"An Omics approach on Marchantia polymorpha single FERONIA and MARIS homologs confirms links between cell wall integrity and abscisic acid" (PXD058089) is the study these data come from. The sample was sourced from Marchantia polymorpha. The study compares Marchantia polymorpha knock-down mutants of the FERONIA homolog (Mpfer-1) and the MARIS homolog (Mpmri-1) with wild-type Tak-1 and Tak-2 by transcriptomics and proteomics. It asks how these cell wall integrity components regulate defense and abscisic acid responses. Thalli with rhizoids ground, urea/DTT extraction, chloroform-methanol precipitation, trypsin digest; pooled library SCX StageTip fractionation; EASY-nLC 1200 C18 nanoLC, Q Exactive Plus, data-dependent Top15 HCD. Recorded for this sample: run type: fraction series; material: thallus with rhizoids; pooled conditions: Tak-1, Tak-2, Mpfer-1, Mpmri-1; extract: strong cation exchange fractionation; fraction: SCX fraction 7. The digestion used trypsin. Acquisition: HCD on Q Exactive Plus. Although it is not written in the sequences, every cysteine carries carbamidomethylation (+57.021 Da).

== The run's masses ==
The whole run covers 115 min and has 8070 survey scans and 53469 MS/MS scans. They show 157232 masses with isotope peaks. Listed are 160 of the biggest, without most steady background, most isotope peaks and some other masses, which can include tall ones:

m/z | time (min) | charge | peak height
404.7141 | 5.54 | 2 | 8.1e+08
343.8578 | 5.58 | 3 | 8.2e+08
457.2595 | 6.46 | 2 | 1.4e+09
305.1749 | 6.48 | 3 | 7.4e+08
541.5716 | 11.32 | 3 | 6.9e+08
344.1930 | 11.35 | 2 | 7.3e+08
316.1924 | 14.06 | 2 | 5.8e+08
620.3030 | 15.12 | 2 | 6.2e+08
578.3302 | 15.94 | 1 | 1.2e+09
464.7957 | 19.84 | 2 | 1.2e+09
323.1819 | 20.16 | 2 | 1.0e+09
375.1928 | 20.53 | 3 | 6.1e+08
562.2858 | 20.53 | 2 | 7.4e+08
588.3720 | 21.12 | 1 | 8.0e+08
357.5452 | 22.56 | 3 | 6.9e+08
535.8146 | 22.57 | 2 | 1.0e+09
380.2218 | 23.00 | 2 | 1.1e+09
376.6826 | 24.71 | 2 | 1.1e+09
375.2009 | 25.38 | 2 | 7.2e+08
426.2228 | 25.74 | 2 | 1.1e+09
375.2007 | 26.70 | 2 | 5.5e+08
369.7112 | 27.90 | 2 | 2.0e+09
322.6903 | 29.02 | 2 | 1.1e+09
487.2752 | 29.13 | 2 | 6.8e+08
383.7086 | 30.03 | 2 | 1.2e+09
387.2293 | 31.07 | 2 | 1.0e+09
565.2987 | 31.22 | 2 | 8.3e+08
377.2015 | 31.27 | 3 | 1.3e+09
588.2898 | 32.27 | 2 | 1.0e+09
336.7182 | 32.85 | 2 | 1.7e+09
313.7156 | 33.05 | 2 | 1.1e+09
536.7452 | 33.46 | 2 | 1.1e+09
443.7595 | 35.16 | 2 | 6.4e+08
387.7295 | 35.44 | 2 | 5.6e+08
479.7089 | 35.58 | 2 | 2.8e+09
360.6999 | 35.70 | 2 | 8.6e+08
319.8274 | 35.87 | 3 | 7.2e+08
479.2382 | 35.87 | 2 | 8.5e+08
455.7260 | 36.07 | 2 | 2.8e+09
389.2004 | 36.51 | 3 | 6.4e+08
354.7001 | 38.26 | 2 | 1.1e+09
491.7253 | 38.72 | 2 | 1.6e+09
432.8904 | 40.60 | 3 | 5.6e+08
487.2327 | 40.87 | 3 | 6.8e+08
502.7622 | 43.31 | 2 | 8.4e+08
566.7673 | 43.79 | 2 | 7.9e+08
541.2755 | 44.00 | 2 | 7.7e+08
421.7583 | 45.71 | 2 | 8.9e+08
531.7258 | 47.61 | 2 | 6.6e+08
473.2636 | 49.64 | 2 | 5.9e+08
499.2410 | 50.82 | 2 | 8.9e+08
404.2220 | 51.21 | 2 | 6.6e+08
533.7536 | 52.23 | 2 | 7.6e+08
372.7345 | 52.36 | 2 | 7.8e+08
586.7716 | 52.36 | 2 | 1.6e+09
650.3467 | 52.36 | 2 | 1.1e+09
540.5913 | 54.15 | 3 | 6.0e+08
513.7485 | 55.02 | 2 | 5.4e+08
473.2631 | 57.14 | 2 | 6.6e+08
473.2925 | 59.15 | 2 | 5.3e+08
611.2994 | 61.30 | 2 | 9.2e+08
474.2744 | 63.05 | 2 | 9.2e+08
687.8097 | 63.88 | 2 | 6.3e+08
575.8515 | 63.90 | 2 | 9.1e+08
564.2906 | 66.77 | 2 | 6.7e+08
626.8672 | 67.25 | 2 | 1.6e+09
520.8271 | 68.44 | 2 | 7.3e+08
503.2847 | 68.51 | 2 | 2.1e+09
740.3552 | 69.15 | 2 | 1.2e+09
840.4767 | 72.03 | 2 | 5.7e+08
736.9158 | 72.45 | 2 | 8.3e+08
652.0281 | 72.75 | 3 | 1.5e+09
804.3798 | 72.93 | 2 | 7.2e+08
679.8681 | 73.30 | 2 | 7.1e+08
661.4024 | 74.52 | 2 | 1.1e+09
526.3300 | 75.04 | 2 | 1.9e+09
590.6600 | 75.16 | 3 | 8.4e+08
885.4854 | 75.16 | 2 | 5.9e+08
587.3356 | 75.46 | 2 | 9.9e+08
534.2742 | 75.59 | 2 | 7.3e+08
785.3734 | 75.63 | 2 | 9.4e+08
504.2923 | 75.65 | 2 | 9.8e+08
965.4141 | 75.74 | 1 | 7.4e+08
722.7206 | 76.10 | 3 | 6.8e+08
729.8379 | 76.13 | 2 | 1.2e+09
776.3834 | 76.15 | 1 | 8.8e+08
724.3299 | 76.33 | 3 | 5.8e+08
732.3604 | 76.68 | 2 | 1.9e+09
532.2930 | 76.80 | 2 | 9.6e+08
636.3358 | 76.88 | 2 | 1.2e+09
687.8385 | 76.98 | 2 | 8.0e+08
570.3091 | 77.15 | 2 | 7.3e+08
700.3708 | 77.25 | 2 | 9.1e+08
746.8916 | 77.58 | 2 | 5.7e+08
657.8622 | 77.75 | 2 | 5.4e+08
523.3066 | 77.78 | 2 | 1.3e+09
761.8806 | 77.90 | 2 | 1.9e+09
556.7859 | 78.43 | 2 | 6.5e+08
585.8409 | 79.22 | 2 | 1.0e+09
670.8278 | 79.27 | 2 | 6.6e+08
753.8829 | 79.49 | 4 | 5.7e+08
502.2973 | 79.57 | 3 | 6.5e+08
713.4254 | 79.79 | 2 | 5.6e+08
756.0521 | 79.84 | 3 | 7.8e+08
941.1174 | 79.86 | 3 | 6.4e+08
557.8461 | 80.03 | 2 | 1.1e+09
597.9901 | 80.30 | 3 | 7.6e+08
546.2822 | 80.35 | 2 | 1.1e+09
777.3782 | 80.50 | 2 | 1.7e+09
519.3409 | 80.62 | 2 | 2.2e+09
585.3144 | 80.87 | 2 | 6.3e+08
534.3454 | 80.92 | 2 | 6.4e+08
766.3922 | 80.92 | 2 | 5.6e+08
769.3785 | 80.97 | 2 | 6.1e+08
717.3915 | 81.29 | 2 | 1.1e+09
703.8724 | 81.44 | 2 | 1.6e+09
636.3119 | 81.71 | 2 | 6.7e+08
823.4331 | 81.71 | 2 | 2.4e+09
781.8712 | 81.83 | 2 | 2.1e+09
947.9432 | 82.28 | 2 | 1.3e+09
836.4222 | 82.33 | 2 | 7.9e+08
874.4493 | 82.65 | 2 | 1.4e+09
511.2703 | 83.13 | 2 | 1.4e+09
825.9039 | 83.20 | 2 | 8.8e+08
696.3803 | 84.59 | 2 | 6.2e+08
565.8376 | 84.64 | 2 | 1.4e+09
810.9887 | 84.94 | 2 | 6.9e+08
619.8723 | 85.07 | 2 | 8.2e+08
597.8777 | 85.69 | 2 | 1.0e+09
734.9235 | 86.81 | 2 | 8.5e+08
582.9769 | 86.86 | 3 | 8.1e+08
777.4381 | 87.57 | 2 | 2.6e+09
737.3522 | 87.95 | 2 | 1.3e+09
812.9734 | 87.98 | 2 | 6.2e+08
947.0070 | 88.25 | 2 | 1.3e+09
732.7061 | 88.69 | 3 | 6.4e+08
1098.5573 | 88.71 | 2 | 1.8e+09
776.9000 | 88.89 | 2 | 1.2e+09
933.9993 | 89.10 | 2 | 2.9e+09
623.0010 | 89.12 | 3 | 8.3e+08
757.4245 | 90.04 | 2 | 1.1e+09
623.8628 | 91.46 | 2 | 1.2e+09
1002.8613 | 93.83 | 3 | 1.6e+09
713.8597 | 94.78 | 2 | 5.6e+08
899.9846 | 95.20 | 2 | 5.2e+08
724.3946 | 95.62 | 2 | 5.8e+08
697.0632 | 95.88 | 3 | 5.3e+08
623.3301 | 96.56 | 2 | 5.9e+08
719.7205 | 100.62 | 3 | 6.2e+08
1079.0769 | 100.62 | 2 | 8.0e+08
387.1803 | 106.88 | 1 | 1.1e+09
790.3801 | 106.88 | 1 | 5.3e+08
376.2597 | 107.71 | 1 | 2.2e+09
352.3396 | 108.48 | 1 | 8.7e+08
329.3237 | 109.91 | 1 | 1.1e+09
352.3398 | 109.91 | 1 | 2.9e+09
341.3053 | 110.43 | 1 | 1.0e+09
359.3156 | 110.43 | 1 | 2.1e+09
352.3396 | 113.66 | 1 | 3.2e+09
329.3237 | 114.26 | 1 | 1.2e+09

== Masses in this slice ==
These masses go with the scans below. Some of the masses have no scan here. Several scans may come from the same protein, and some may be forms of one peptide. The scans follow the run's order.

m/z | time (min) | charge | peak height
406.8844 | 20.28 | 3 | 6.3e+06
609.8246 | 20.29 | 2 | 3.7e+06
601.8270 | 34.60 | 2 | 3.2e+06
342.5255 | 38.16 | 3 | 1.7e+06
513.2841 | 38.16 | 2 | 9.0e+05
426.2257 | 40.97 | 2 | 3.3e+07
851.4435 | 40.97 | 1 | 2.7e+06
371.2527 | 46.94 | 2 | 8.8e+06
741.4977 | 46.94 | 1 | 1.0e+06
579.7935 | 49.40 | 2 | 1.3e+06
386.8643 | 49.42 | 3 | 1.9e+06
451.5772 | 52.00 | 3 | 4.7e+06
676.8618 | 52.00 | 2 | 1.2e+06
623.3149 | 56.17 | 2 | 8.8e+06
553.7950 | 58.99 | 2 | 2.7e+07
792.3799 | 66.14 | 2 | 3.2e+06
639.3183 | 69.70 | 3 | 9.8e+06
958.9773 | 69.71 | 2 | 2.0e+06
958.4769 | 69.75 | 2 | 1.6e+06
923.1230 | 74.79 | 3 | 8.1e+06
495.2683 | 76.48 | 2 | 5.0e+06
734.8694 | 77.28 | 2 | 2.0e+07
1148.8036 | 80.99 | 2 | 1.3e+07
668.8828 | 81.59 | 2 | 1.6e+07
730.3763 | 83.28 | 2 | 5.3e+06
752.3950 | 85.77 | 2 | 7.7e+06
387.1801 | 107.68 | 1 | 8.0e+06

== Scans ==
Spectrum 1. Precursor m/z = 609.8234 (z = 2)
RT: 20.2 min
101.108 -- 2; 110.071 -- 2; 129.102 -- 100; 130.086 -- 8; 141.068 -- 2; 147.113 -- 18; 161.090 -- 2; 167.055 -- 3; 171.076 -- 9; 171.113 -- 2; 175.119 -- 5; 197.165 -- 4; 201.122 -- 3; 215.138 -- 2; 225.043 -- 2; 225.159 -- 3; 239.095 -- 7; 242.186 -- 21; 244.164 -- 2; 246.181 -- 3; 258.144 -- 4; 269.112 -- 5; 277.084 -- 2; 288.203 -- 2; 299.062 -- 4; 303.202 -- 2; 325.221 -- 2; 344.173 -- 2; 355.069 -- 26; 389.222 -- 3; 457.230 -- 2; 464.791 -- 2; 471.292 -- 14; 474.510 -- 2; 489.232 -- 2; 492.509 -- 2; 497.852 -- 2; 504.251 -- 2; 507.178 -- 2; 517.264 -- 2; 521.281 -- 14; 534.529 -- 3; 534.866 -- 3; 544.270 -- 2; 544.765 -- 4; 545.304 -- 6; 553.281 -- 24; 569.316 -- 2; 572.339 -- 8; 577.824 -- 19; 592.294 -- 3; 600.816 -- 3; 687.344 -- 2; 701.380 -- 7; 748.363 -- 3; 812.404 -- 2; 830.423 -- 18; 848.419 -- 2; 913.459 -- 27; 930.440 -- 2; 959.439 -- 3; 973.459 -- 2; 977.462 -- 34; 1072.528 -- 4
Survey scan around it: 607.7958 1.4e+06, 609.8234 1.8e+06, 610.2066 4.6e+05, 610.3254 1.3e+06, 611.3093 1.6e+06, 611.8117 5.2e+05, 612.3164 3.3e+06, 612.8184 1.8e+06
Rank 1: LKM[Oxidation]EETPAGVK (very high, 99%)
From: DRBM domain-containing protein (AXG93_3756s1210, A0A176VI63)
Peak assignments: immonium K 101.11; y1-H2O+ 129.10; y1-NH3+ 130.09; y1+ 147.11; b2-NH3+ 225.16; b2+ 242.19; y2+ 246.18; y3+ 303.20; b3-CH4SO+ 325.22; b3+ 389.22; y5+ 471.29; y9++ 489.23; int. M[Oxidation]EET 507.18; y10-CH4SO++ 521.28; y10-H2O++ 544.27; y10-NH3++ 544.77; y10++ 553.28; y6+ 572.34; precursor-CH4SO++ 577.82; precursor-H2O++ 600.82; y7+ 701.38; y8+ 830.42; y9-CH4SO+ 913.46; b9+ 973.46; y9+ 977.46; b10+ 1072.53

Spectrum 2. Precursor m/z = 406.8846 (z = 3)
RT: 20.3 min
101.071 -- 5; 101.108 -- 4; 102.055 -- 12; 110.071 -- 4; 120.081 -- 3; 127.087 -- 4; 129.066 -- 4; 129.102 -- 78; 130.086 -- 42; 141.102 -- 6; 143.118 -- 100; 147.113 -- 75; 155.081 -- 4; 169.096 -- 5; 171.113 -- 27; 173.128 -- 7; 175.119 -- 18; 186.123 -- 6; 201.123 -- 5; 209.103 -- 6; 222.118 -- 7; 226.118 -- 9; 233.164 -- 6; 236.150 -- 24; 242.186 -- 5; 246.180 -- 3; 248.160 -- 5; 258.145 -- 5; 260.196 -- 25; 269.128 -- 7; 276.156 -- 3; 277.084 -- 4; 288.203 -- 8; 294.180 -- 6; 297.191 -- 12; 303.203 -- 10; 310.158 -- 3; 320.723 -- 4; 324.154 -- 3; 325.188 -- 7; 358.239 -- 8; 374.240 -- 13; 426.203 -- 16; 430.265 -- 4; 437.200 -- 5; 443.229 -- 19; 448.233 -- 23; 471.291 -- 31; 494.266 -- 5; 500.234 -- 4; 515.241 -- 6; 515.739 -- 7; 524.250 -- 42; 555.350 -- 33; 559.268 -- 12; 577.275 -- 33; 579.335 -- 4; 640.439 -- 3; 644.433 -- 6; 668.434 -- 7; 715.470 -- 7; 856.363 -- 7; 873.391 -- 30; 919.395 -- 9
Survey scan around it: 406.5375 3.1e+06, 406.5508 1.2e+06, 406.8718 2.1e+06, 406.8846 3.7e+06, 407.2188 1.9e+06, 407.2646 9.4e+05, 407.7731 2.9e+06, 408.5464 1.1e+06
Same neutral mass as scan 1, in a different charge state and at about the same time. Recurring here: that scan's b2+, y1+, y2+, y3+ and y5+.
Rank 1: LKM[Oxidation]EETPAGVK (very high, 99%)
From: DRBM domain-containing protein (AXG93_3756s1210, A0A176VI63)
Peak assignments: immonium K 101.11; immonium E 102.06; y1-H2O+ 129.10; y1-NH3+ 130.09; y1+ 147.11; int. PAG 226.12; y5++ 236.15; b2+ 242.19; y2+ 246.18; y3+ 303.20; b5++ 324.15; int. PAGV 325.19; y4+ 374.24; y5+ 471.29

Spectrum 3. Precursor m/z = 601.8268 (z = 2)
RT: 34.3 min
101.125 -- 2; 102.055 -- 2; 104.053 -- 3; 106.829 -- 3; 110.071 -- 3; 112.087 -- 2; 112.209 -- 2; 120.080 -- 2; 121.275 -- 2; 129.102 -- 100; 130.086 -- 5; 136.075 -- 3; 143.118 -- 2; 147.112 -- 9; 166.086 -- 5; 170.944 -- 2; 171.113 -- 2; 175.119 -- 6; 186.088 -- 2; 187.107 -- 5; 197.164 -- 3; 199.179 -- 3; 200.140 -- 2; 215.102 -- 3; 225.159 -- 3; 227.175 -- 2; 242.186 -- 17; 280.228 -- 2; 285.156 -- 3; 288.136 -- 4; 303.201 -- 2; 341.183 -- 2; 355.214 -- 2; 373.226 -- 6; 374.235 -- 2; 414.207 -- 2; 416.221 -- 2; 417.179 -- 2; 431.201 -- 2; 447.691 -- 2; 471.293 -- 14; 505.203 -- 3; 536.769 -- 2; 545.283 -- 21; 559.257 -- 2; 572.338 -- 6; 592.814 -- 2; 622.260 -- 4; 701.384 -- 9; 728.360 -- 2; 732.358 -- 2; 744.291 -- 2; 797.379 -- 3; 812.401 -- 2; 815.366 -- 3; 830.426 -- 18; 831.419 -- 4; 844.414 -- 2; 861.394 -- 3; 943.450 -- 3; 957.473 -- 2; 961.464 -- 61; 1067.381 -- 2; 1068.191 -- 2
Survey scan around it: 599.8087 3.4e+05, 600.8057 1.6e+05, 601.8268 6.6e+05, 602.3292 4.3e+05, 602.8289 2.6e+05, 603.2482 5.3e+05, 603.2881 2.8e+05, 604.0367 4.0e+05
Compared with scan 2, this peptide measures about 15.99 Da lighter. Shared peaks include scan 2's b2+, y1+, y3+, y4+ and y5+.
Rank 1: LKMEETPAGVK (very high, 99%)
From: DRBM domain-containing protein (AXG93_3756s1210, A0A176VI63)
Peak assignments: immonium E 102.06; immonium M 104.05; y1-H2O+ 129.10; y1-NH3+ 130.09; y1+ 147.11; b2-NH3+ 225.16; b2+ 242.19; y3+ 303.20; b3-H2O+ 355.21; b3+ 373.23; y4+ 374.24; y5+ 471.29; y10-NH3++ 536.77; y10++ 545.28; y6+ 572.34; precursor-H2O++ 592.81; y7+ 701.38; b6+ 732.36; y8+ 830.43; y9-H2O+ 943.45; b9+ 957.47; y9+ 961.46

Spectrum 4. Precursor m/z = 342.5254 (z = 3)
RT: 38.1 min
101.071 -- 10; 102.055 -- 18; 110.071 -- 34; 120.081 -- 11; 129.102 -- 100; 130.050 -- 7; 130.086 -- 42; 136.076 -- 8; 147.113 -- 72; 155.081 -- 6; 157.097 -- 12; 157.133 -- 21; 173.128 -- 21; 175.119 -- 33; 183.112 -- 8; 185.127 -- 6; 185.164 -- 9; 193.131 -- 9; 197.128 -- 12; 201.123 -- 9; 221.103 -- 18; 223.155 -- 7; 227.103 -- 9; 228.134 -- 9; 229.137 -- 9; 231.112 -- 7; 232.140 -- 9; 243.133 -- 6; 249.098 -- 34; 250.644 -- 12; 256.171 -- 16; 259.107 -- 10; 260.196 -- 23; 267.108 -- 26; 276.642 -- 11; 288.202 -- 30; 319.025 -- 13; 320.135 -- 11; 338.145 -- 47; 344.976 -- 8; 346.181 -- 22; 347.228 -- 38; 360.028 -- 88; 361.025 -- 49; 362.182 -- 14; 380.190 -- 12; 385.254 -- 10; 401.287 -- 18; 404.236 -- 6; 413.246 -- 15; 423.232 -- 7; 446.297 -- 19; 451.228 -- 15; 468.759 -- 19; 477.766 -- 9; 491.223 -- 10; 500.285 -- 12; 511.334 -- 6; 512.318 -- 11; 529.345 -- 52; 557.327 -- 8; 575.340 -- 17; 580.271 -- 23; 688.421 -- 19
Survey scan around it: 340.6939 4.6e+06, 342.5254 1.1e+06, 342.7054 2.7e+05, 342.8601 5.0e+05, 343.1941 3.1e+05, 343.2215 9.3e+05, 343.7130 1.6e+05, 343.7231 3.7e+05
Rank 1: AEHIEVSLK (very high, 99%)
From: Glutathione hydrolase (AXG93_2727s1110, A0A176VEI1)
Peak assignments: immonium E 102.06; immonium H 110.07; y1-H2O+ 129.10; y1-NH3+ 130.09; y1+ 147.11; y2+ 260.20; b3-H2O+ 320.14; b3+ 338.15; y3+ 347.23; int. EHI-H2O 362.18; int. EHI 380.19; y7-H2O++ 404.24; y7++ 413.25; a4+ 423.23; y4+ 446.30; b4+ 451.23; y8-H2O++ 468.76; y8++ 477.77; y5-H2O+ 557.33; y5+ 575.34; b5+ 580.27; y6+ 688.42

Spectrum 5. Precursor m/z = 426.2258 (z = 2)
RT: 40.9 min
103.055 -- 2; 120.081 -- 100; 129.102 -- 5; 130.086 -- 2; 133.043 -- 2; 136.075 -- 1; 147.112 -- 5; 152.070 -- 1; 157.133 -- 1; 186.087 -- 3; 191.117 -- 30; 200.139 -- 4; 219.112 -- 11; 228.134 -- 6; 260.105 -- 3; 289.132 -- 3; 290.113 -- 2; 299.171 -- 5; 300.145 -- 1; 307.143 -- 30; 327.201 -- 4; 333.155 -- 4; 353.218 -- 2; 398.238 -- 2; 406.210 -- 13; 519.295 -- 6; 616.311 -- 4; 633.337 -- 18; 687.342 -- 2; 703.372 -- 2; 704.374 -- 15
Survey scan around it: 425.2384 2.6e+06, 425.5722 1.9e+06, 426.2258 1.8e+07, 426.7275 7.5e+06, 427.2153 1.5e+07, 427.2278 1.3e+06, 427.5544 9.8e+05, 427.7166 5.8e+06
Rank 1: FANLVCK (very high, 99%)
From: 40S ribosomal protein S18 (AXG93_3884s1150, A0A176W9K1)
Peak assignments: immonium F 120.08; y1-H2O+ 129.10; y1-NH3+ 130.09; immonium C(cam) 133.04; y1+ 147.11; int. AN 186.09; a2+ 191.12; int. NL-CO 200.14; b2+ 219.11; int. NL 228.13; int. VC 260.11; y2-H2O+ 289.13; y2-NH3+ 290.11; int. ANL 299.17; y2+ 307.14; int. NLV 327.20; b3+ 333.16; int. ANLV 398.24; y3+ 406.21; y4+ 519.30; y5-NH3+ 616.31; y5+ 633.34; y6-NH3+ 687.34; y6+ 704.37

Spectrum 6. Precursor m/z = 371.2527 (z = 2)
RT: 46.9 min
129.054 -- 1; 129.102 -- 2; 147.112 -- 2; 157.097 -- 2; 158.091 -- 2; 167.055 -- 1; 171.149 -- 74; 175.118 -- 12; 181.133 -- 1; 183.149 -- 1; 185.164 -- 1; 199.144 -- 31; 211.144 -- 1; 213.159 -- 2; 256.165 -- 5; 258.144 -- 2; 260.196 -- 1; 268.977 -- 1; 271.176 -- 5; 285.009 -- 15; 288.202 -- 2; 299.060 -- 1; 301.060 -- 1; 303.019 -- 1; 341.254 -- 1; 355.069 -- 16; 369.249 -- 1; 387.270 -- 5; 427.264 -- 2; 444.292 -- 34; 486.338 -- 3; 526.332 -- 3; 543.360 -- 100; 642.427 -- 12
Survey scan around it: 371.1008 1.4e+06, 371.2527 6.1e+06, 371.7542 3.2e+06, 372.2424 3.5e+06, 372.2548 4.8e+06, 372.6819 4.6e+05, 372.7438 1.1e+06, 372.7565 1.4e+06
Rank 1: VVVGVLR (very high, 99%)
From: Small nuclear ribonucleoprotein G (Mp_4g07410, A0AAF6B7E7)
Peak assignments: int. VG-CO 129.10; int. VG 157.10; y1-NH3+ 158.09; a2+ 171.15; y1+ 175.12; b2-H2O+ 181.13; int. VL-CO 185.16; b2+ 199.14; int. VL 213.16; int. VVG 256.17; y2-NH3+ 271.18; y2+ 288.20; int. VGVL 369.25; y3+ 387.27; y4-NH3+ 427.26; y4+ 444.29; y5-NH3+ 526.33; y5+ 543.36; y6+ 642.43

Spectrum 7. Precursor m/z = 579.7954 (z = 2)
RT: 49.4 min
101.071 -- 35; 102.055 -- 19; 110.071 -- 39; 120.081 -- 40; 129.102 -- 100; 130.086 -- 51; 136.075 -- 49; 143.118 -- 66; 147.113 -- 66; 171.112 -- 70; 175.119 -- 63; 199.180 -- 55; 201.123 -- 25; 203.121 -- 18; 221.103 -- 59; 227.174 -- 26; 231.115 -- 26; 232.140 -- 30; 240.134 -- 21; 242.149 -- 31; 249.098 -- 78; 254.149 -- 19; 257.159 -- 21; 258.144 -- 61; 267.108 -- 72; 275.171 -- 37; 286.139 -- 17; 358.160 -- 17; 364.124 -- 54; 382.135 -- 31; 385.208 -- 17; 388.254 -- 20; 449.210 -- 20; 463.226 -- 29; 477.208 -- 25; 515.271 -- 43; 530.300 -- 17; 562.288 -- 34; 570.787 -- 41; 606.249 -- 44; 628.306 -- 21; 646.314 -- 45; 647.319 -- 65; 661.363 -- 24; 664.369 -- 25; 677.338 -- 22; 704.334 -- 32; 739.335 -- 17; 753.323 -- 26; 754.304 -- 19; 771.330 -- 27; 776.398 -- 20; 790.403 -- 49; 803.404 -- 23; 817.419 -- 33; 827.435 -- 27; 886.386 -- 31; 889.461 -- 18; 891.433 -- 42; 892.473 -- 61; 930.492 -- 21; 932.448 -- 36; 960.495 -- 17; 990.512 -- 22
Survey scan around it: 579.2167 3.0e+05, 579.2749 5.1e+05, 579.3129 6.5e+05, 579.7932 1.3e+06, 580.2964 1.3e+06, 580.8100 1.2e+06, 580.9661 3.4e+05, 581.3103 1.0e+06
Rank 1: EHDIEFLQK (very high, 99%)
From: LysM domain-containing protein (AXG93_4139s1040, A0A176VRA9)
Peak assignments: immonium Q 101.07; a1+ 102.06; immonium H 110.07; immonium F 120.08; y1-H2O+ 129.10; y1-NH3+ 130.09; y1+ 147.11; b2-H2O+ 249.10; y2-H2O+ 257.16; y2-NH3+ 258.14; b2+ 267.11; y2+ 275.17; int. DIE 358.16; b3-H2O+ 364.12; b3+ 382.14; y3+ 388.25; b4-H2O+ 477.21; y8++ 515.27; precursor-H2O++ 570.79; b5-H2O+ 606.25; y5+ 664.37; b6-H2O+ 753.32; b6+ 771.33; y7+ 892.47

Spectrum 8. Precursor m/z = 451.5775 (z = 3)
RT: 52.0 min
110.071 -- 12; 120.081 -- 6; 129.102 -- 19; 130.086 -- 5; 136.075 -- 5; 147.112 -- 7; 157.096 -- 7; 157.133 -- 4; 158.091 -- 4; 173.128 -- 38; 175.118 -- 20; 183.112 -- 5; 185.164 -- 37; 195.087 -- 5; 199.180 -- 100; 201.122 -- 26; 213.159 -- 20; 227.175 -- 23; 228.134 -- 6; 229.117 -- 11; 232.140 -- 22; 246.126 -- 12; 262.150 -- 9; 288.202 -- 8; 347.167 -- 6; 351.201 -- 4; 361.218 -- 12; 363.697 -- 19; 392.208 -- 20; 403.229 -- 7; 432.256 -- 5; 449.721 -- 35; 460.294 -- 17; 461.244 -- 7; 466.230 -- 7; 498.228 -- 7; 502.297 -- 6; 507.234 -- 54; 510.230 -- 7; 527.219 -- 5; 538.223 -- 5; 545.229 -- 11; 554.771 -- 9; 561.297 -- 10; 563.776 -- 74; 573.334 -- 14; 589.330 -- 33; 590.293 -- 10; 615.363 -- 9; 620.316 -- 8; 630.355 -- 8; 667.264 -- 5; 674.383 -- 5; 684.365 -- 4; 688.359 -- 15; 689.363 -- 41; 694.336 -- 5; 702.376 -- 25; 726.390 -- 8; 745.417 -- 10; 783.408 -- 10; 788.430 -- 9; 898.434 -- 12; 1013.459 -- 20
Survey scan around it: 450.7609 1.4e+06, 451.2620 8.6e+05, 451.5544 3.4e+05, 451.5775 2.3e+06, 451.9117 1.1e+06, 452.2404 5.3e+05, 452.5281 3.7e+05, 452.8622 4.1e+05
Rank 1: LIIDDGHEVVSR (very high, 99%)
From: Translation initiation factor 3 N-terminal domain-containing protein (Mp_3g10550, A0AAF6AZE4)
Peak assignments: immonium H 110.07; y1-NH3+ 158.09; y1+ 175.12; int. GH 195.09; a2+ 199.18; int. ID-CO 201.12; b2+ 227.18; int. ID 229.12; y2+ 262.15; y3+ 361.22; y6++ 363.70; y7++ 392.21; y8++ 449.72; y9-H2O++ 498.23; y9++ 507.23; y10-H2O++ 554.77; y10++ 563.78; y5+ 589.33; y11++ 620.32; y6+ 726.39; y7+ 783.41; y8+ 898.43; y9+ 1013.46
Likely also present: GVALESLGR, 2+, precursor 451.26. Ions: b2+ 157.10; b3+ 228.13; y2+ 232.14; y4+ 432.26; y5+ 561.30; y6+ 674.38; y7+ 745.42

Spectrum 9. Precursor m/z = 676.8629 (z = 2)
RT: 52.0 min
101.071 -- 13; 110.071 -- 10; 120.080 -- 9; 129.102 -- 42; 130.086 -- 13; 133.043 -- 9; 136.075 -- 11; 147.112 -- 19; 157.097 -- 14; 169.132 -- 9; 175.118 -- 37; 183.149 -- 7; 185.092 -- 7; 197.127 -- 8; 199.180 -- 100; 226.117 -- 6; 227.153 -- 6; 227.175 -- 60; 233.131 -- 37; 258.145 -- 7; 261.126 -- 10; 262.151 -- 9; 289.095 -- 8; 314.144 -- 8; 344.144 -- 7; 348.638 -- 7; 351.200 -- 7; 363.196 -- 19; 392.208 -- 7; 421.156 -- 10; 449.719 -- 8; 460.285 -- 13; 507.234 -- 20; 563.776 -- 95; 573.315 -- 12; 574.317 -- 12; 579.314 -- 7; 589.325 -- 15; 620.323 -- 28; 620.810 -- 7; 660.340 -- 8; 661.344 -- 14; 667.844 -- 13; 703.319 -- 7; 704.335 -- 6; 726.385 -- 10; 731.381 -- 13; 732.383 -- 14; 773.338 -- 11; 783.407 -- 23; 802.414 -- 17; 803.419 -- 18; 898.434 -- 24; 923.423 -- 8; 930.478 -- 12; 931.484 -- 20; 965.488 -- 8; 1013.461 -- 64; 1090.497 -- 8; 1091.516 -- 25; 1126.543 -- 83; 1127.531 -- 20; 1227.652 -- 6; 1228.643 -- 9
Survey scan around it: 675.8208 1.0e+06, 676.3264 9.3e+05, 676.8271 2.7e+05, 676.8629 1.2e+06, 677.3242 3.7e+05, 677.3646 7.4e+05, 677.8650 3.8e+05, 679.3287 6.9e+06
Same neutral mass as scan 8, at another charge and at about the same time. Recurring here: that scan's y7+, y7++, y8+, y8++, y9+, y9++, y10++ and y11++.
Rank 1: LIIDDGHEVVSR (very high, 99%)
From: Translation initiation factor 3 N-terminal domain-containing protein (Mp_3g10550, A0AAF6AZE4)
Peak assignments: immonium H 110.07; y1+ 175.12; a2+ 199.18; b2+ 227.18; y2+ 262.15; int. IDD 344.14; y7++ 392.21; y8++ 449.72; y4+ 460.29; y9++ 507.23; y10++ 563.78; y5+ 589.33; y11++ 620.32; y6+ 726.39; y7+ 783.41; y8+ 898.43; y9+ 1013.46; y10+ 1126.54

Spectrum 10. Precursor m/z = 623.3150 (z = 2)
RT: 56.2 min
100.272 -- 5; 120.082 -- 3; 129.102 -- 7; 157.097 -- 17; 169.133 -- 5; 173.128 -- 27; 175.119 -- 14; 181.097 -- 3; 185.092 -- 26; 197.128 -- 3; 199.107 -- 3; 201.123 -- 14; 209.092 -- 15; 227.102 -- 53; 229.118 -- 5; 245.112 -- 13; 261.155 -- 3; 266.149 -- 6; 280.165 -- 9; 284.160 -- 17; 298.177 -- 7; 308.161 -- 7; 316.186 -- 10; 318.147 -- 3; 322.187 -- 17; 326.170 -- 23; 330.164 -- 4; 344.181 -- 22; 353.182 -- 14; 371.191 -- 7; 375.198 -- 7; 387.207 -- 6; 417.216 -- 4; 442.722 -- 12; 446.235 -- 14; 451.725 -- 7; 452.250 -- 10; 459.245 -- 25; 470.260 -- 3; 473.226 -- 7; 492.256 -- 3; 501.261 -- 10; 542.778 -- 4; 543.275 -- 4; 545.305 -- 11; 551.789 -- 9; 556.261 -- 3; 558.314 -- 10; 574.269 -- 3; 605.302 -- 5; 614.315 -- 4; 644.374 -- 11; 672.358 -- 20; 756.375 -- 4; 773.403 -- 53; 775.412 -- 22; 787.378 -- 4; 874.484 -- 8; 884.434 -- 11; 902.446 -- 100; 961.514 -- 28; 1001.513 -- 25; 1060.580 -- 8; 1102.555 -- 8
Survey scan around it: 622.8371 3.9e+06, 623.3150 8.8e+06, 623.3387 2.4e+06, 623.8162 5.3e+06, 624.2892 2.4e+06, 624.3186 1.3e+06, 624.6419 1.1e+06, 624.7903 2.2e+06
Rank 1: [Acetyl]-TTVETNVHFR (very high, 99%)
From: LysM domain-containing protein (AXG93_4139s1040, A0A176VRA9)
Peak assignments: immonium F 120.08; int. TV-CO 173.13; y1+ 175.12; int. TV 201.12; b2-H2O+ 227.10; int. VE 229.12; b2+ 245.11; a3+ 316.19; y2+ 322.19; b3-H2O+ 326.17; int. TVE 330.16; b3+ 344.18; y6++ 387.21; y7-H2O++ 442.72; y7++ 451.73; y3+ 459.25; b4+ 473.23; y8-H2O++ 492.26; y8++ 501.26; y9-H2O++ 542.78; y9-NH3++ 543.28; y9++ 551.79; b5-H2O+ 556.26; y4+ 558.31; b5+ 574.27; y5+ 672.36; y6-NH3+ 756.38; y6+ 773.40; b7+ 787.38; y7-H2O+ 884.43; y7+ 902.45; y8+ 1001.51; y9+ 1102.56
Likely also present: SPVSVMVVANNK, 2+, precursor 622.84. Ions: b2+ 185.09; y2+ 261.16; b3+ 284.16; b4+ 371.19; y3+ 375.20; y4+ 446.24; b5+ 470.26; y5+ 545.31; y6+ 644.37; y7+ 775.41; y8+ 874.48; y9+ 961.51; y10+ 1060.58

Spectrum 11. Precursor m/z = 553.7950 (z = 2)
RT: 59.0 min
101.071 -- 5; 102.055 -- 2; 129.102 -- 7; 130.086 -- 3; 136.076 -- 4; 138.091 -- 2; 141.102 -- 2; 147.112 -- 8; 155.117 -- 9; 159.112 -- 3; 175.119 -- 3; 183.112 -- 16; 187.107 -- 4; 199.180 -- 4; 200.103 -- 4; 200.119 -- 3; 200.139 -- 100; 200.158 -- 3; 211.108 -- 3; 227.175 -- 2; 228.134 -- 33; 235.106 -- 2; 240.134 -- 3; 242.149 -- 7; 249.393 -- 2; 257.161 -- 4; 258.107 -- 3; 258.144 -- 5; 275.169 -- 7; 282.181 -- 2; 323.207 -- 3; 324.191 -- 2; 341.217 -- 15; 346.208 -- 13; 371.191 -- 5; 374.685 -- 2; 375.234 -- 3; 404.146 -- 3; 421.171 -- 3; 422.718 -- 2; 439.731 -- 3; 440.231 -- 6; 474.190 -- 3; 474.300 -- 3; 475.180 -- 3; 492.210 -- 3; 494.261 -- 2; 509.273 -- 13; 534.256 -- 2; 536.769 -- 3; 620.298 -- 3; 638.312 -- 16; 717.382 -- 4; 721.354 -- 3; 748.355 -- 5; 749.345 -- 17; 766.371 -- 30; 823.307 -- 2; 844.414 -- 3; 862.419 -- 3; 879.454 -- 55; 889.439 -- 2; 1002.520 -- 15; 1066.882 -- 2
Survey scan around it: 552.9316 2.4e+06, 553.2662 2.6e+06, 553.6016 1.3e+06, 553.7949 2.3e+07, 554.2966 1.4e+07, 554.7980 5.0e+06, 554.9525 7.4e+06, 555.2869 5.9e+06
Rank 1: NLLQEYAQK (very high, 99%)
From: DRBM domain-containing protein (AXG93_3756s1210, A0A176VI63)
Peak assignments: immonium Q 101.07; immonium E 102.06; y1-H2O+ 129.10; y1-NH3+ 130.09; immonium Y 136.08; y1+ 147.11; int. LL-CO 199.18; int. AQ 200.10; a2+ 200.14; b2-NH3+ 211.11; int. LL 227.18; b2+ 228.13; int. YA 235.11; int. LQ 242.15; y2-H2O+ 257.16; int. QE 258.11; y2-NH3+ 258.14; y2+ 275.17; b3-H2O+ 323.21; b3-NH3+ 324.19; b3+ 341.22; y3+ 346.21; int. LQE 371.19; y6-H2O++ 374.69; int. QEY 421.17; y7++ 440.23; int. QEYA 492.21; y4+ 509.27; int. LQEY 534.26; y5-H2O+ 620.30; y5+ 638.31; y6-H2O+ 748.36; y6-NH3+ 749.35; y6+ 766.37; y7+ 879.45

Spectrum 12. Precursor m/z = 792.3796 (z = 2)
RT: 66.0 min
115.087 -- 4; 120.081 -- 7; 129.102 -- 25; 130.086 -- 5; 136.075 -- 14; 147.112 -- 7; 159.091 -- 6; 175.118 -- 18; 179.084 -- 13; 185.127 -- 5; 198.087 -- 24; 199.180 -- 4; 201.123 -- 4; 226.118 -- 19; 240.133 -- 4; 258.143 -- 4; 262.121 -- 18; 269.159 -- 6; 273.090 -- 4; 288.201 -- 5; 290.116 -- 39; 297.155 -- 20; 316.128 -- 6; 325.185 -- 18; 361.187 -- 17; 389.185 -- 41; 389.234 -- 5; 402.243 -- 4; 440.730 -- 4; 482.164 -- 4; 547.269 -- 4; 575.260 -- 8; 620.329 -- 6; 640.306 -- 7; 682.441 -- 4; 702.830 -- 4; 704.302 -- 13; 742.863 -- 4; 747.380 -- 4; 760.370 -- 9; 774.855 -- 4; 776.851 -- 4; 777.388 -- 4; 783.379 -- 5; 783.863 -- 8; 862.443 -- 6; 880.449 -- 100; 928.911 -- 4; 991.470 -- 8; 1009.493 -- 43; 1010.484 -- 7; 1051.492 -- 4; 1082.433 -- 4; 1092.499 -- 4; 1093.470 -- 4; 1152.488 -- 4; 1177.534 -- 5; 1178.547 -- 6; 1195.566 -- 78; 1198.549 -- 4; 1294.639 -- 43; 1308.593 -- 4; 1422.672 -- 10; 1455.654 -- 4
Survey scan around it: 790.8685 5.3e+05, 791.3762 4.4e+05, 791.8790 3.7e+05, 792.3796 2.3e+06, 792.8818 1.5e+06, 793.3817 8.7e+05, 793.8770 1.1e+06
Rank 1: none found

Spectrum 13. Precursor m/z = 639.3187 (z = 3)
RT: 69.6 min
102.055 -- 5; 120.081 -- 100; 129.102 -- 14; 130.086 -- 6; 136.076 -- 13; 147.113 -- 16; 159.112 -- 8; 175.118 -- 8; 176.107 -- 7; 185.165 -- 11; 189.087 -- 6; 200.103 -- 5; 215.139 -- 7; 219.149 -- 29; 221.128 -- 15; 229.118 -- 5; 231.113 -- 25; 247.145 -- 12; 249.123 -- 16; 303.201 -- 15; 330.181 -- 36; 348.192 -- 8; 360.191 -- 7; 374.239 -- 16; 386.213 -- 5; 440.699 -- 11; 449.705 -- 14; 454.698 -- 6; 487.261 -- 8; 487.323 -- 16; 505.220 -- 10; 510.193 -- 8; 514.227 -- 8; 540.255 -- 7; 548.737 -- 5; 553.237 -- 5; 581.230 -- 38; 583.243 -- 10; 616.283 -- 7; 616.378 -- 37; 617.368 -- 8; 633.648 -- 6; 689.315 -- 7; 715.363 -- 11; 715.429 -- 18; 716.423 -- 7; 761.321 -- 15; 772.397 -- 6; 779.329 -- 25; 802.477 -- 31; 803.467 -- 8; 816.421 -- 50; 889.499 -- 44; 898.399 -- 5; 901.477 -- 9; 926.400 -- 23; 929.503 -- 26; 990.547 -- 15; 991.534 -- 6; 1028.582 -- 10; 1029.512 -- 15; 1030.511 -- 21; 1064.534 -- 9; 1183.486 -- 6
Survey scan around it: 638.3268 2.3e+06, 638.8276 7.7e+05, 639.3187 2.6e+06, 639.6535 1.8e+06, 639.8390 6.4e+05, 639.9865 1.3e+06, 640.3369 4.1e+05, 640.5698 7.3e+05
Rank 1: AGEDHAPTFTSSVEIAGVK (very high, 99%)
From: DRBM domain-containing protein (AXG93_3756s1210, A0A176VI63)
Peak assignments: immonium E 102.06; immonium F 120.08; y1-H2O+ 129.10; y1-NH3+ 130.09; y1+ 147.11; int. TS 189.09; int. TF-CO 221.13; int. VE 229.12; int. TF-H2O 231.11; int. TF 249.12; y3+ 303.20; y4+ 374.24; b9-H2O++ 454.70; y10-NH3++ 487.26; y5+ 487.32; b10-H2O++ 505.22; b5+ 510.19; b10++ 514.23; b11-H2O++ 548.74; a6+ 553.24; b6+ 581.23; precursor-NH3+++ 633.65; y7+ 715.43; b8-H2O+ 761.32; b8+ 779.33; y9+ 889.50; a9+ 898.40; b9+ 926.40; y10+ 990.55

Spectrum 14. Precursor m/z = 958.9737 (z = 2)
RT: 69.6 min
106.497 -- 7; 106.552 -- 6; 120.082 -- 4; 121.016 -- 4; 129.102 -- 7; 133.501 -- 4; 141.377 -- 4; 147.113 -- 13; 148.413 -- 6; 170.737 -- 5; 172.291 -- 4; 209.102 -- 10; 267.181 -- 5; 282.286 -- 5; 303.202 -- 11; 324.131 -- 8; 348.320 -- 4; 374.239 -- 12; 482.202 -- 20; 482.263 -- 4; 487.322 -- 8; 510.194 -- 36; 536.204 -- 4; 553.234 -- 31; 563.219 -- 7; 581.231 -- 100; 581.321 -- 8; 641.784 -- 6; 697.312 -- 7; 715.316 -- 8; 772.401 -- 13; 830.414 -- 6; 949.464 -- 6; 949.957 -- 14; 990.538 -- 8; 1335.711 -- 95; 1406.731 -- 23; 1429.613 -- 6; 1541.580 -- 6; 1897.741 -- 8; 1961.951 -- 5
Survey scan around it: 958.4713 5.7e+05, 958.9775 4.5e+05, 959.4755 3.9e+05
Rank 1: AGEDHAPTFTSSVEIAGVK isolated at M+1 (high, 90%)
From: DRBM domain-containing protein (AXG93_3756s1210, A0A176VI63)
Peak assignments: immonium F 120.08; y1-H2O+ 129.10; y1+ 147.11; int. HA 209.10; y3+ 303.20; int. DHA 324.13; y4+ 374.24; a5+ 482.20; y5+ 487.32; b5+ 510.19; a6+ 553.23; b6-H2O+ 563.22; b6+ 581.23; b13-H2O++ 641.78; b14++ 715.32; y15++ 772.40; precursor-H2O++ 949.46; precursor-NH3++ 949.96; y10+ 990.54; y13+ 1335.71; y14+ 1406.73; b14+ 1429.61

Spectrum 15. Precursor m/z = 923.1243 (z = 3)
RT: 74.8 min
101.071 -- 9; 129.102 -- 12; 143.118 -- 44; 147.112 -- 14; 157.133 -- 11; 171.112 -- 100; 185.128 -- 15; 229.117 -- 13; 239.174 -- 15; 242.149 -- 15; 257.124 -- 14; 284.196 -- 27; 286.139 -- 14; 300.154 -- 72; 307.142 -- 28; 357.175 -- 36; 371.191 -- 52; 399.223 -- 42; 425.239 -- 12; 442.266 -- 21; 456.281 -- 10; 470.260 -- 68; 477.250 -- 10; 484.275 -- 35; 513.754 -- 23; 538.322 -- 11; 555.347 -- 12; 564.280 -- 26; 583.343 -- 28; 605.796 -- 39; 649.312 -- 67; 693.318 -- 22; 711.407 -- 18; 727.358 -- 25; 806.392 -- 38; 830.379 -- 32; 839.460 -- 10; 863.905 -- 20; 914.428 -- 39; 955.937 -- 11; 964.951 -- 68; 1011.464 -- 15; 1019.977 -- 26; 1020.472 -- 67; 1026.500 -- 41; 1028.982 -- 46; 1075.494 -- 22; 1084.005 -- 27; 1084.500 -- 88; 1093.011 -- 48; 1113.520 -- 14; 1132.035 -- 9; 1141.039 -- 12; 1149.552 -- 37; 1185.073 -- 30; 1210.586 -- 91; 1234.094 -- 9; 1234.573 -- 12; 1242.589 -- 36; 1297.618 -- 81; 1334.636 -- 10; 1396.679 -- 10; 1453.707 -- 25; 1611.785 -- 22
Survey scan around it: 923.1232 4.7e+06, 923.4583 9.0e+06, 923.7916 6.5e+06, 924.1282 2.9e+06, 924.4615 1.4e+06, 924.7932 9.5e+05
Rank 1: VALDALQQTTDGTGVSPSPVHESGLCK (very high, 99%)
From: DRBM domain-containing protein (AXG93_3756s1210, A0A176VI63)
Peak assignments: immonium Q 101.07; y1-H2O+ 129.10; a2+ 143.12; y1+ 147.11; int. AL-CO 157.13; b2+ 171.11; int. AL 185.13; int. LD 229.12; int. LQ 242.15; int. QQ 257.12; b3+ 284.20; int. ALD 300.15; y2+ 307.14; int. ALDA 371.19; b4+ 399.22; a5+ 442.27; b5+ 470.26; y4+ 477.25; y9++ 513.75; a6+ 555.35; y5+ 564.28; b6+ 583.34; y11++ 605.80; y12++ 649.31; y6+ 693.32; b7+ 711.41; y14++ 727.36; y16++ 806.39; y7+ 830.38; b8+ 839.46; y17++ 863.91; y18++ 914.43; y19++ 964.95; y20-H2O++ 1019.98; y20-NH3++ 1020.47; y9+ 1026.50; y20++ 1028.98; y21-H2O++ 1084.01; y21-NH3++ 1084.50; y21++ 1093.01; y22-NH3++ 1141.04; y22++ 1149.55; y23++ 1185.07; y11+ 1210.59; y24++ 1242.59; y12+ 1297.62; y26++ 1334.64; y13+ 1396.68; y14+ 1453.71; y16+ 1611.79

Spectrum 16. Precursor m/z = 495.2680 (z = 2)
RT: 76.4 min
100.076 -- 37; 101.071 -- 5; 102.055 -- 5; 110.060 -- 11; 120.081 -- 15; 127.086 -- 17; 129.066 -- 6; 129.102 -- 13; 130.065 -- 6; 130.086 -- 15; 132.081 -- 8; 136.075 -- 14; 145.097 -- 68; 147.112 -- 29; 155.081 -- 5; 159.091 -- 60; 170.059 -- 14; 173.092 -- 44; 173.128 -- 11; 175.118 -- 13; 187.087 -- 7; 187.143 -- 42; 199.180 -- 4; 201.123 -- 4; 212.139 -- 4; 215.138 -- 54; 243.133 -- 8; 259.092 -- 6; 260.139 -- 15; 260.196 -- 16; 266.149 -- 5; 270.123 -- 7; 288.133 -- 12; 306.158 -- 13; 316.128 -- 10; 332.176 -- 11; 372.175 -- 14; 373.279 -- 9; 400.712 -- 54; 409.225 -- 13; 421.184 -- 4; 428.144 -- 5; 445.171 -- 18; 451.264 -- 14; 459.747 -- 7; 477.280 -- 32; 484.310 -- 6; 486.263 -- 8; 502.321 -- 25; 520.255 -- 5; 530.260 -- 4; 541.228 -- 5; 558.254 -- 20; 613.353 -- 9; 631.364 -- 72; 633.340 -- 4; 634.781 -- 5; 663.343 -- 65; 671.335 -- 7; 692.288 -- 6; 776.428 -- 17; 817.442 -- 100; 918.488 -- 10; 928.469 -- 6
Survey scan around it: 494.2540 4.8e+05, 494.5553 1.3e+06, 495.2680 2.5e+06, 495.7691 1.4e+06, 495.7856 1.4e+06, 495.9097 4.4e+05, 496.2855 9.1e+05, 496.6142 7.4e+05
Rank 1: ATWEELIK (very high, 99%)
From: LysM domain-containing protein (AXG93_4139s1040, A0A176VRA9)
Peak assignments: immonium E 102.06; y1-H2O+ 129.10; y1-NH3+ 130.09; a2+ 145.10; y1+ 147.11; b2-H2O+ 155.08; immonium W 159.09; b2+ 173.09; int. EL-CO 215.14; int. EL 243.13; int. EE 259.09; int. TW-CO 260.14; y2+ 260.20; int. TW-H2O 270.12; int. TW 288.13; int. WE 316.13; int. EEL 372.18; y3+ 373.28; y6-NH3++ 400.71; y6++ 409.23; int. WEE 445.17; y7++ 459.75; y4-H2O+ 484.31; precursor-H2O++ 486.26; y4+ 502.32; int. WEEL 558.25; y5-H2O+ 613.35; y5+ 631.36; y6+ 817.44; y7+ 918.49

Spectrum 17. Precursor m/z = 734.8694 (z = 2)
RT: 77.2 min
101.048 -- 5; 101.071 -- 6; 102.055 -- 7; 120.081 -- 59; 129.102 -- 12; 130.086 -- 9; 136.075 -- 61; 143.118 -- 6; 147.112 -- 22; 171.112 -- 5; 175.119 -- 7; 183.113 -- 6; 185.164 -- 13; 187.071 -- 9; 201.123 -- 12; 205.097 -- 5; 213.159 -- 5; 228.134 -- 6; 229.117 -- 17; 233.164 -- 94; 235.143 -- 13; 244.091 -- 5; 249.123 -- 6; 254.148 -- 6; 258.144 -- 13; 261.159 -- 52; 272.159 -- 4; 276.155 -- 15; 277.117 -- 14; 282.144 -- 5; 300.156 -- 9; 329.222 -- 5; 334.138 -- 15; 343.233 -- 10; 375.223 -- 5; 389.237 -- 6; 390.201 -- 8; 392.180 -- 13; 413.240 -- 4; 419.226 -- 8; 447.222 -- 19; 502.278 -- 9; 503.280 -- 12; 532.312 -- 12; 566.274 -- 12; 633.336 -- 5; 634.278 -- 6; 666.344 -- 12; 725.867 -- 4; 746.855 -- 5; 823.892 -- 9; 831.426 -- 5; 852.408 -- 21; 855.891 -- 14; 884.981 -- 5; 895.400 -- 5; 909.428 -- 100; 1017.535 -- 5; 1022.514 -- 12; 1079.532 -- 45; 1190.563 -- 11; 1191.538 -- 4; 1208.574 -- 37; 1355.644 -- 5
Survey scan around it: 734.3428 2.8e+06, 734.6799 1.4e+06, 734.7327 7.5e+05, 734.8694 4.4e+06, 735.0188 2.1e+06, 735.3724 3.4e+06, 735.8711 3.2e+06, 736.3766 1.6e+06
Rank 1: LFEGIGGEYNIEK (very high, 99%)
From: AB hydrolase-1 domain-containing protein (Mp_7g04290, A0AAF6BW13)
Peak assignments: immonium E 102.06; immonium F 120.08; y1-H2O+ 129.10; y1-NH3+ 130.09; immonium Y 136.08; int. GI-CO 143.12; y1+ 147.11; int. GI 171.11; int. EG 187.07; int. NI 228.13; a2+ 233.16; int. GGE 244.09; int. FE-CO 249.12; y2-H2O+ 258.14; b2+ 261.16; y2+ 276.16; int. FE 277.12; int. EGI-H2O 282.14; int. EGI 300.16; int. FEG 334.14; y3+ 389.24; b3+ 390.20; a4+ 419.23; b4+ 447.22; y4+ 503.28; y5+ 666.34; precursor-H2O++ 725.87; y7+ 852.41; y8+ 909.43; y9+ 1022.51; y10+ 1079.53; y11-H2O+ 1190.56; y11+ 1208.57; y12+ 1355.64

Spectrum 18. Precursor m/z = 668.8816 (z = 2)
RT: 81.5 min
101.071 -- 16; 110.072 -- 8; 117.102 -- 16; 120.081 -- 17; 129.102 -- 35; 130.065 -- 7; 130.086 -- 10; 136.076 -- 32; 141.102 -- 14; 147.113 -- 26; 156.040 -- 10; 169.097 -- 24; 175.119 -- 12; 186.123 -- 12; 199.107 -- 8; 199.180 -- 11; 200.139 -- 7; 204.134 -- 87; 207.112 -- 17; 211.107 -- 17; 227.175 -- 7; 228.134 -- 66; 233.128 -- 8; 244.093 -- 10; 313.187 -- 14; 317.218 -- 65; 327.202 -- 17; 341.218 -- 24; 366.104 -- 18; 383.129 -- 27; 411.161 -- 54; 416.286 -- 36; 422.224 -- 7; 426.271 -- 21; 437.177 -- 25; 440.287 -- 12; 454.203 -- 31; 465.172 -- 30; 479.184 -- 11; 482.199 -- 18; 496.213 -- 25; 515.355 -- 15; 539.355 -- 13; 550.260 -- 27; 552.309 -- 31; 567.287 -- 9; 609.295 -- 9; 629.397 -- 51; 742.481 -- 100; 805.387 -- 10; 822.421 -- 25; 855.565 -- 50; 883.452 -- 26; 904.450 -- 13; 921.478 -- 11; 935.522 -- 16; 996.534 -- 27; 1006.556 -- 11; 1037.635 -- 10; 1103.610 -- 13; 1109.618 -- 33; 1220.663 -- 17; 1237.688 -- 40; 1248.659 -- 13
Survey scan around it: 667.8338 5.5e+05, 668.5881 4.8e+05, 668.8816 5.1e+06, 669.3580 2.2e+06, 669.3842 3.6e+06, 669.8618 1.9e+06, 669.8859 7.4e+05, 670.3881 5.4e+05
Rank 1: VQIISNFLSSTK (moderate, 80%); else other (very low, 20%)
From: LysM domain-containing protein (AXG93_4139s1040, A0A176VRA9), if the peptide is right
Peak assignments: immonium Q 101.07; immonium F 120.08; y1-H2O+ 129.10; y1-NH3+ 130.09; y1+ 147.11; a2+ 200.14; b2-NH3+ 211.11; b2+ 228.13; b3+ 341.22; y4+ 422.22; y8+ 883.45; y9+ 996.53; y10+ 1109.62; y11+ 1237.69

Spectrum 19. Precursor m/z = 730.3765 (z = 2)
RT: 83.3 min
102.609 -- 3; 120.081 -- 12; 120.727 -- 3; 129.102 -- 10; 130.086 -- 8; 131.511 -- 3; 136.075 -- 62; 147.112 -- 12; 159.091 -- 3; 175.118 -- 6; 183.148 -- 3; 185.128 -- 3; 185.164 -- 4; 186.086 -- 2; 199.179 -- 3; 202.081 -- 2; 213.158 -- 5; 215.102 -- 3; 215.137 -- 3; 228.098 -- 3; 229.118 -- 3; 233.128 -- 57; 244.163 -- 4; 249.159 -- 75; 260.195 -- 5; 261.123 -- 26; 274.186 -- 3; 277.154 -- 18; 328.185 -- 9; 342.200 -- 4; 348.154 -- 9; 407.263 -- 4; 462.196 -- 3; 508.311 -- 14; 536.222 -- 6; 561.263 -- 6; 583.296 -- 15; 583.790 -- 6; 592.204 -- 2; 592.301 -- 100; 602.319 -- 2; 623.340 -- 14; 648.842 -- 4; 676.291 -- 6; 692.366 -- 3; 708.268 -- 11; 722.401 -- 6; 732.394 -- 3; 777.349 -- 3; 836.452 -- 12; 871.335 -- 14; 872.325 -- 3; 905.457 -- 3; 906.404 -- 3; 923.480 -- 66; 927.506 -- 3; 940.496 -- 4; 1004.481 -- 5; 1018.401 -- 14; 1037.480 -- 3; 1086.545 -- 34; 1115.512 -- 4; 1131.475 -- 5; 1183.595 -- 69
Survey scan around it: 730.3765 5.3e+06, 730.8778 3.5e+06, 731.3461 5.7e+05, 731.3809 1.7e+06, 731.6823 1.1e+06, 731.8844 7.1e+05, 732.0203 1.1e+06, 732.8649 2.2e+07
Rank 1: YLPYSNVDTFLK (very high, 99%)
From: LysM domain-containing protein (AXG93_4139s1040, A0A176VRA9)
Peak assignments: immonium F 120.08; y1-H2O+ 129.10; y1-NH3+ 130.09; immonium Y 136.08; y1+ 147.11; int. SN 202.08; int. VD 215.10; int. PY-CO 233.13; a2+ 249.16; y2+ 260.20; int. PY 261.12; b2+ 277.15; int. PYS 348.15; y3+ 407.26; int. PYSN 462.20; y4+ 508.31; int. PYSNV 561.26; y10-H2O++ 583.30; y10-NH3++ 583.79; y10++ 592.30; y5+ 623.34; y11++ 648.84; int. PYSNVD 676.29; y6+ 722.40; y7+ 836.45; y8-H2O+ 905.46; y8+ 923.48; y9+ 1086.55; y10+ 1183.60

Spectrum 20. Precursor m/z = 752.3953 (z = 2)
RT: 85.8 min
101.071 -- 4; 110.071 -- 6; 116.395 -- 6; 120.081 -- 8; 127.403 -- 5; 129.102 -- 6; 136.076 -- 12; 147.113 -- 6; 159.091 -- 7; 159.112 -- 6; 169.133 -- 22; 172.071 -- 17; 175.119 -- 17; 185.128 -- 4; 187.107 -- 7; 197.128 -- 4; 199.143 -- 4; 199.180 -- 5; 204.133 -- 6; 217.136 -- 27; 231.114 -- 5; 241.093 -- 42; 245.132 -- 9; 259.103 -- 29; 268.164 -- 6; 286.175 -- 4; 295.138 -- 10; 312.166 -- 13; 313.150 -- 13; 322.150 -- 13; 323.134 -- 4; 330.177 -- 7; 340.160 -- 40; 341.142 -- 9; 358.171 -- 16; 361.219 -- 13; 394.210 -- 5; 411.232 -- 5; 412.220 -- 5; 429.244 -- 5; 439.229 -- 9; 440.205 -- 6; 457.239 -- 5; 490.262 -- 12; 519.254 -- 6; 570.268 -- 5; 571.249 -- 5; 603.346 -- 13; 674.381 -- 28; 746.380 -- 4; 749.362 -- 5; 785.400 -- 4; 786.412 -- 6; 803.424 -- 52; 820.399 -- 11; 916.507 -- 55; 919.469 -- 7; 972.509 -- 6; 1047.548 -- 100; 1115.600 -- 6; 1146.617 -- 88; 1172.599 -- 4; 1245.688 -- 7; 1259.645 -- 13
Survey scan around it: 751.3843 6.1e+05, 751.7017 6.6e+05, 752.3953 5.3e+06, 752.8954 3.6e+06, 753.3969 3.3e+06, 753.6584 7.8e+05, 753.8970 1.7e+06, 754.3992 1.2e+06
Rank 1: GNSVVMIEALESVR (very high, 99%)
From: Small nuclear ribonucleoprotein G (Mp_4g07410, A0AAF6B7E7)
Peak assignments: int. SV-CO 159.11; b2+ 172.07; y1+ 175.12; int. AL 185.13; int. SV 187.11; int. VV 199.14; int. MI-CO 217.14; int. VM 231.11; b3-H2O+ 241.09; int. MI 245.13; b3+ 259.10; int. SVV-H2O 268.16; int. SVV 286.18; a4+ 330.18; b4-H2O+ 340.16; b4-NH3+ 341.14; b4+ 358.17; y3+ 361.22; a5+ 429.24; b5-H2O+ 439.23; b5+ 457.24; y4+ 490.26; b6-H2O+ 570.27; b6-NH3+ 571.25; y5+ 603.35; y6+ 674.38; y7+ 803.42; y8+ 916.51; y9+ 1047.55; y10+ 1146.62; y11+ 1245.69

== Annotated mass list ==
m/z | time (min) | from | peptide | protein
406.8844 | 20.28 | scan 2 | LKM[Oxidation]EETPAGVK | DRBM domain-containing protein (A0A176VI63)
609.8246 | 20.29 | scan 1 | LKM[Oxidation]EETPAGVK | DRBM domain-containing protein (A0A176VI63)
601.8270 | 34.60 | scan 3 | LKMEETPAGVK | DRBM domain-containing protein (A0A176VI63)
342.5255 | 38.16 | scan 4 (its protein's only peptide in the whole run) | AEHIEVSLK | Glutathione hydrolase (A0A176VEI1) (rests on one peptide)
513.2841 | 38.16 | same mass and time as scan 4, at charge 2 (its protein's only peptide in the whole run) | AEHIEVSLK | Glutathione hydrolase (A0A176VEI1) (rests on one peptide)
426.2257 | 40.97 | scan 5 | FANLVCK | 40S ribosomal protein S18 (A0A176W9K1)
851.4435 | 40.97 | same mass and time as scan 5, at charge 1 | FANLVCK | 40S ribosomal protein S18 (A0A176W9K1)
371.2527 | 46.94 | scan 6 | VVVGVLR | Small nuclear ribonucleoprotein G (A0AAF6B7E7)
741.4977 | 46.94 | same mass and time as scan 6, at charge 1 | VVVGVLR | Small nuclear ribonucleoprotein G (A0AAF6B7E7)
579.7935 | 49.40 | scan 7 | EHDIEFLQK | LysM domain-containing protein (A0A176VRA9)
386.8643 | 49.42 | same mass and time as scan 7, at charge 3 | EHDIEFLQK | LysM domain-containing protein (A0A176VRA9)
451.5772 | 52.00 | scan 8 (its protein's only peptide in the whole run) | LIIDDGHEVVSR | Translation initiation factor 3 N-terminal domain-containing protein (A0AAF6AZE4) (rests on one peptide)
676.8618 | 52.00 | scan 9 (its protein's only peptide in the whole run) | LIIDDGHEVVSR | Translation initiation factor 3 N-terminal domain-containing protein (A0AAF6AZE4) (rests on one peptide)
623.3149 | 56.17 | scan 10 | [Acetyl]-TTVETNVHFR | LysM domain-containing protein (A0A176VRA9)
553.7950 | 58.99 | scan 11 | NLLQEYAQK | DRBM domain-containing protein (A0A176VI63)
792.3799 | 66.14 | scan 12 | unknown | -
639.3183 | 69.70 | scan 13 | AGEDHAPTFTSSVEIAGVK | DRBM domain-containing protein (A0A176VI63)
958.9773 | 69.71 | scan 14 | AGEDHAPTFTSSVEIAGVK isolated at M+1 | DRBM domain-containing protein (A0A176VI63)
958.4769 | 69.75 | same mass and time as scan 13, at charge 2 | AGEDHAPTFTSSVEIAGVK | DRBM domain-containing protein (A0A176VI63)
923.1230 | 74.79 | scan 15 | VALDALQQTTDGTGVSPSPVHESGLCK | DRBM domain-containing protein (A0A176VI63)
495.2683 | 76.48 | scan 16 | ATWEELIK | LysM domain-containing protein (A0A176VRA9)
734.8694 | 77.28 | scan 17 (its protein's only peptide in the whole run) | LFEGIGGEYNIEK | AB hydrolase-1 domain-containing protein (A0AAF6BW13) (rests on one peptide)
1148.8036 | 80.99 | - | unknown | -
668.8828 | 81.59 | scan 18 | VQIISNFLSSTK (uncertain) | LysM domain-containing protein (A0A176VRA9), if the peptide is right
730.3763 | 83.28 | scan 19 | YLPYSNVDTFLK | LysM domain-containing protein (A0A176VRA9)
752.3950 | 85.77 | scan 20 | GNSVVMIEALESVR | Small nuclear ribonucleoprotein G (A0AAF6B7E7)
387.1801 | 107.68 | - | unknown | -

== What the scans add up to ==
- Scans 1, 2, 3, 11, 13, 14 and 15: 4 peptides of DRBM domain-containing protein (AXG93_3756s1210, A0A176VI63). These scans cover residues 109-144, 157-175 and 254-264 of its 353 residues.
- Scans 6 and 20: 2 peptides of Small nuclear ribonucleoprotein G (Mp_4g07410, A0AAF6B7E7). These scans cover residues 27-33 and 64-77 of its 77 residues.
- Scans 7, 10, 16 and 19: 4 peptides of LysM domain-containing protein (AXG93_4139s1040, A0A176VRA9). These scans cover residues 2-20, 89-100 and 513-520 of its 541 residues. Scan 18 may belong here too.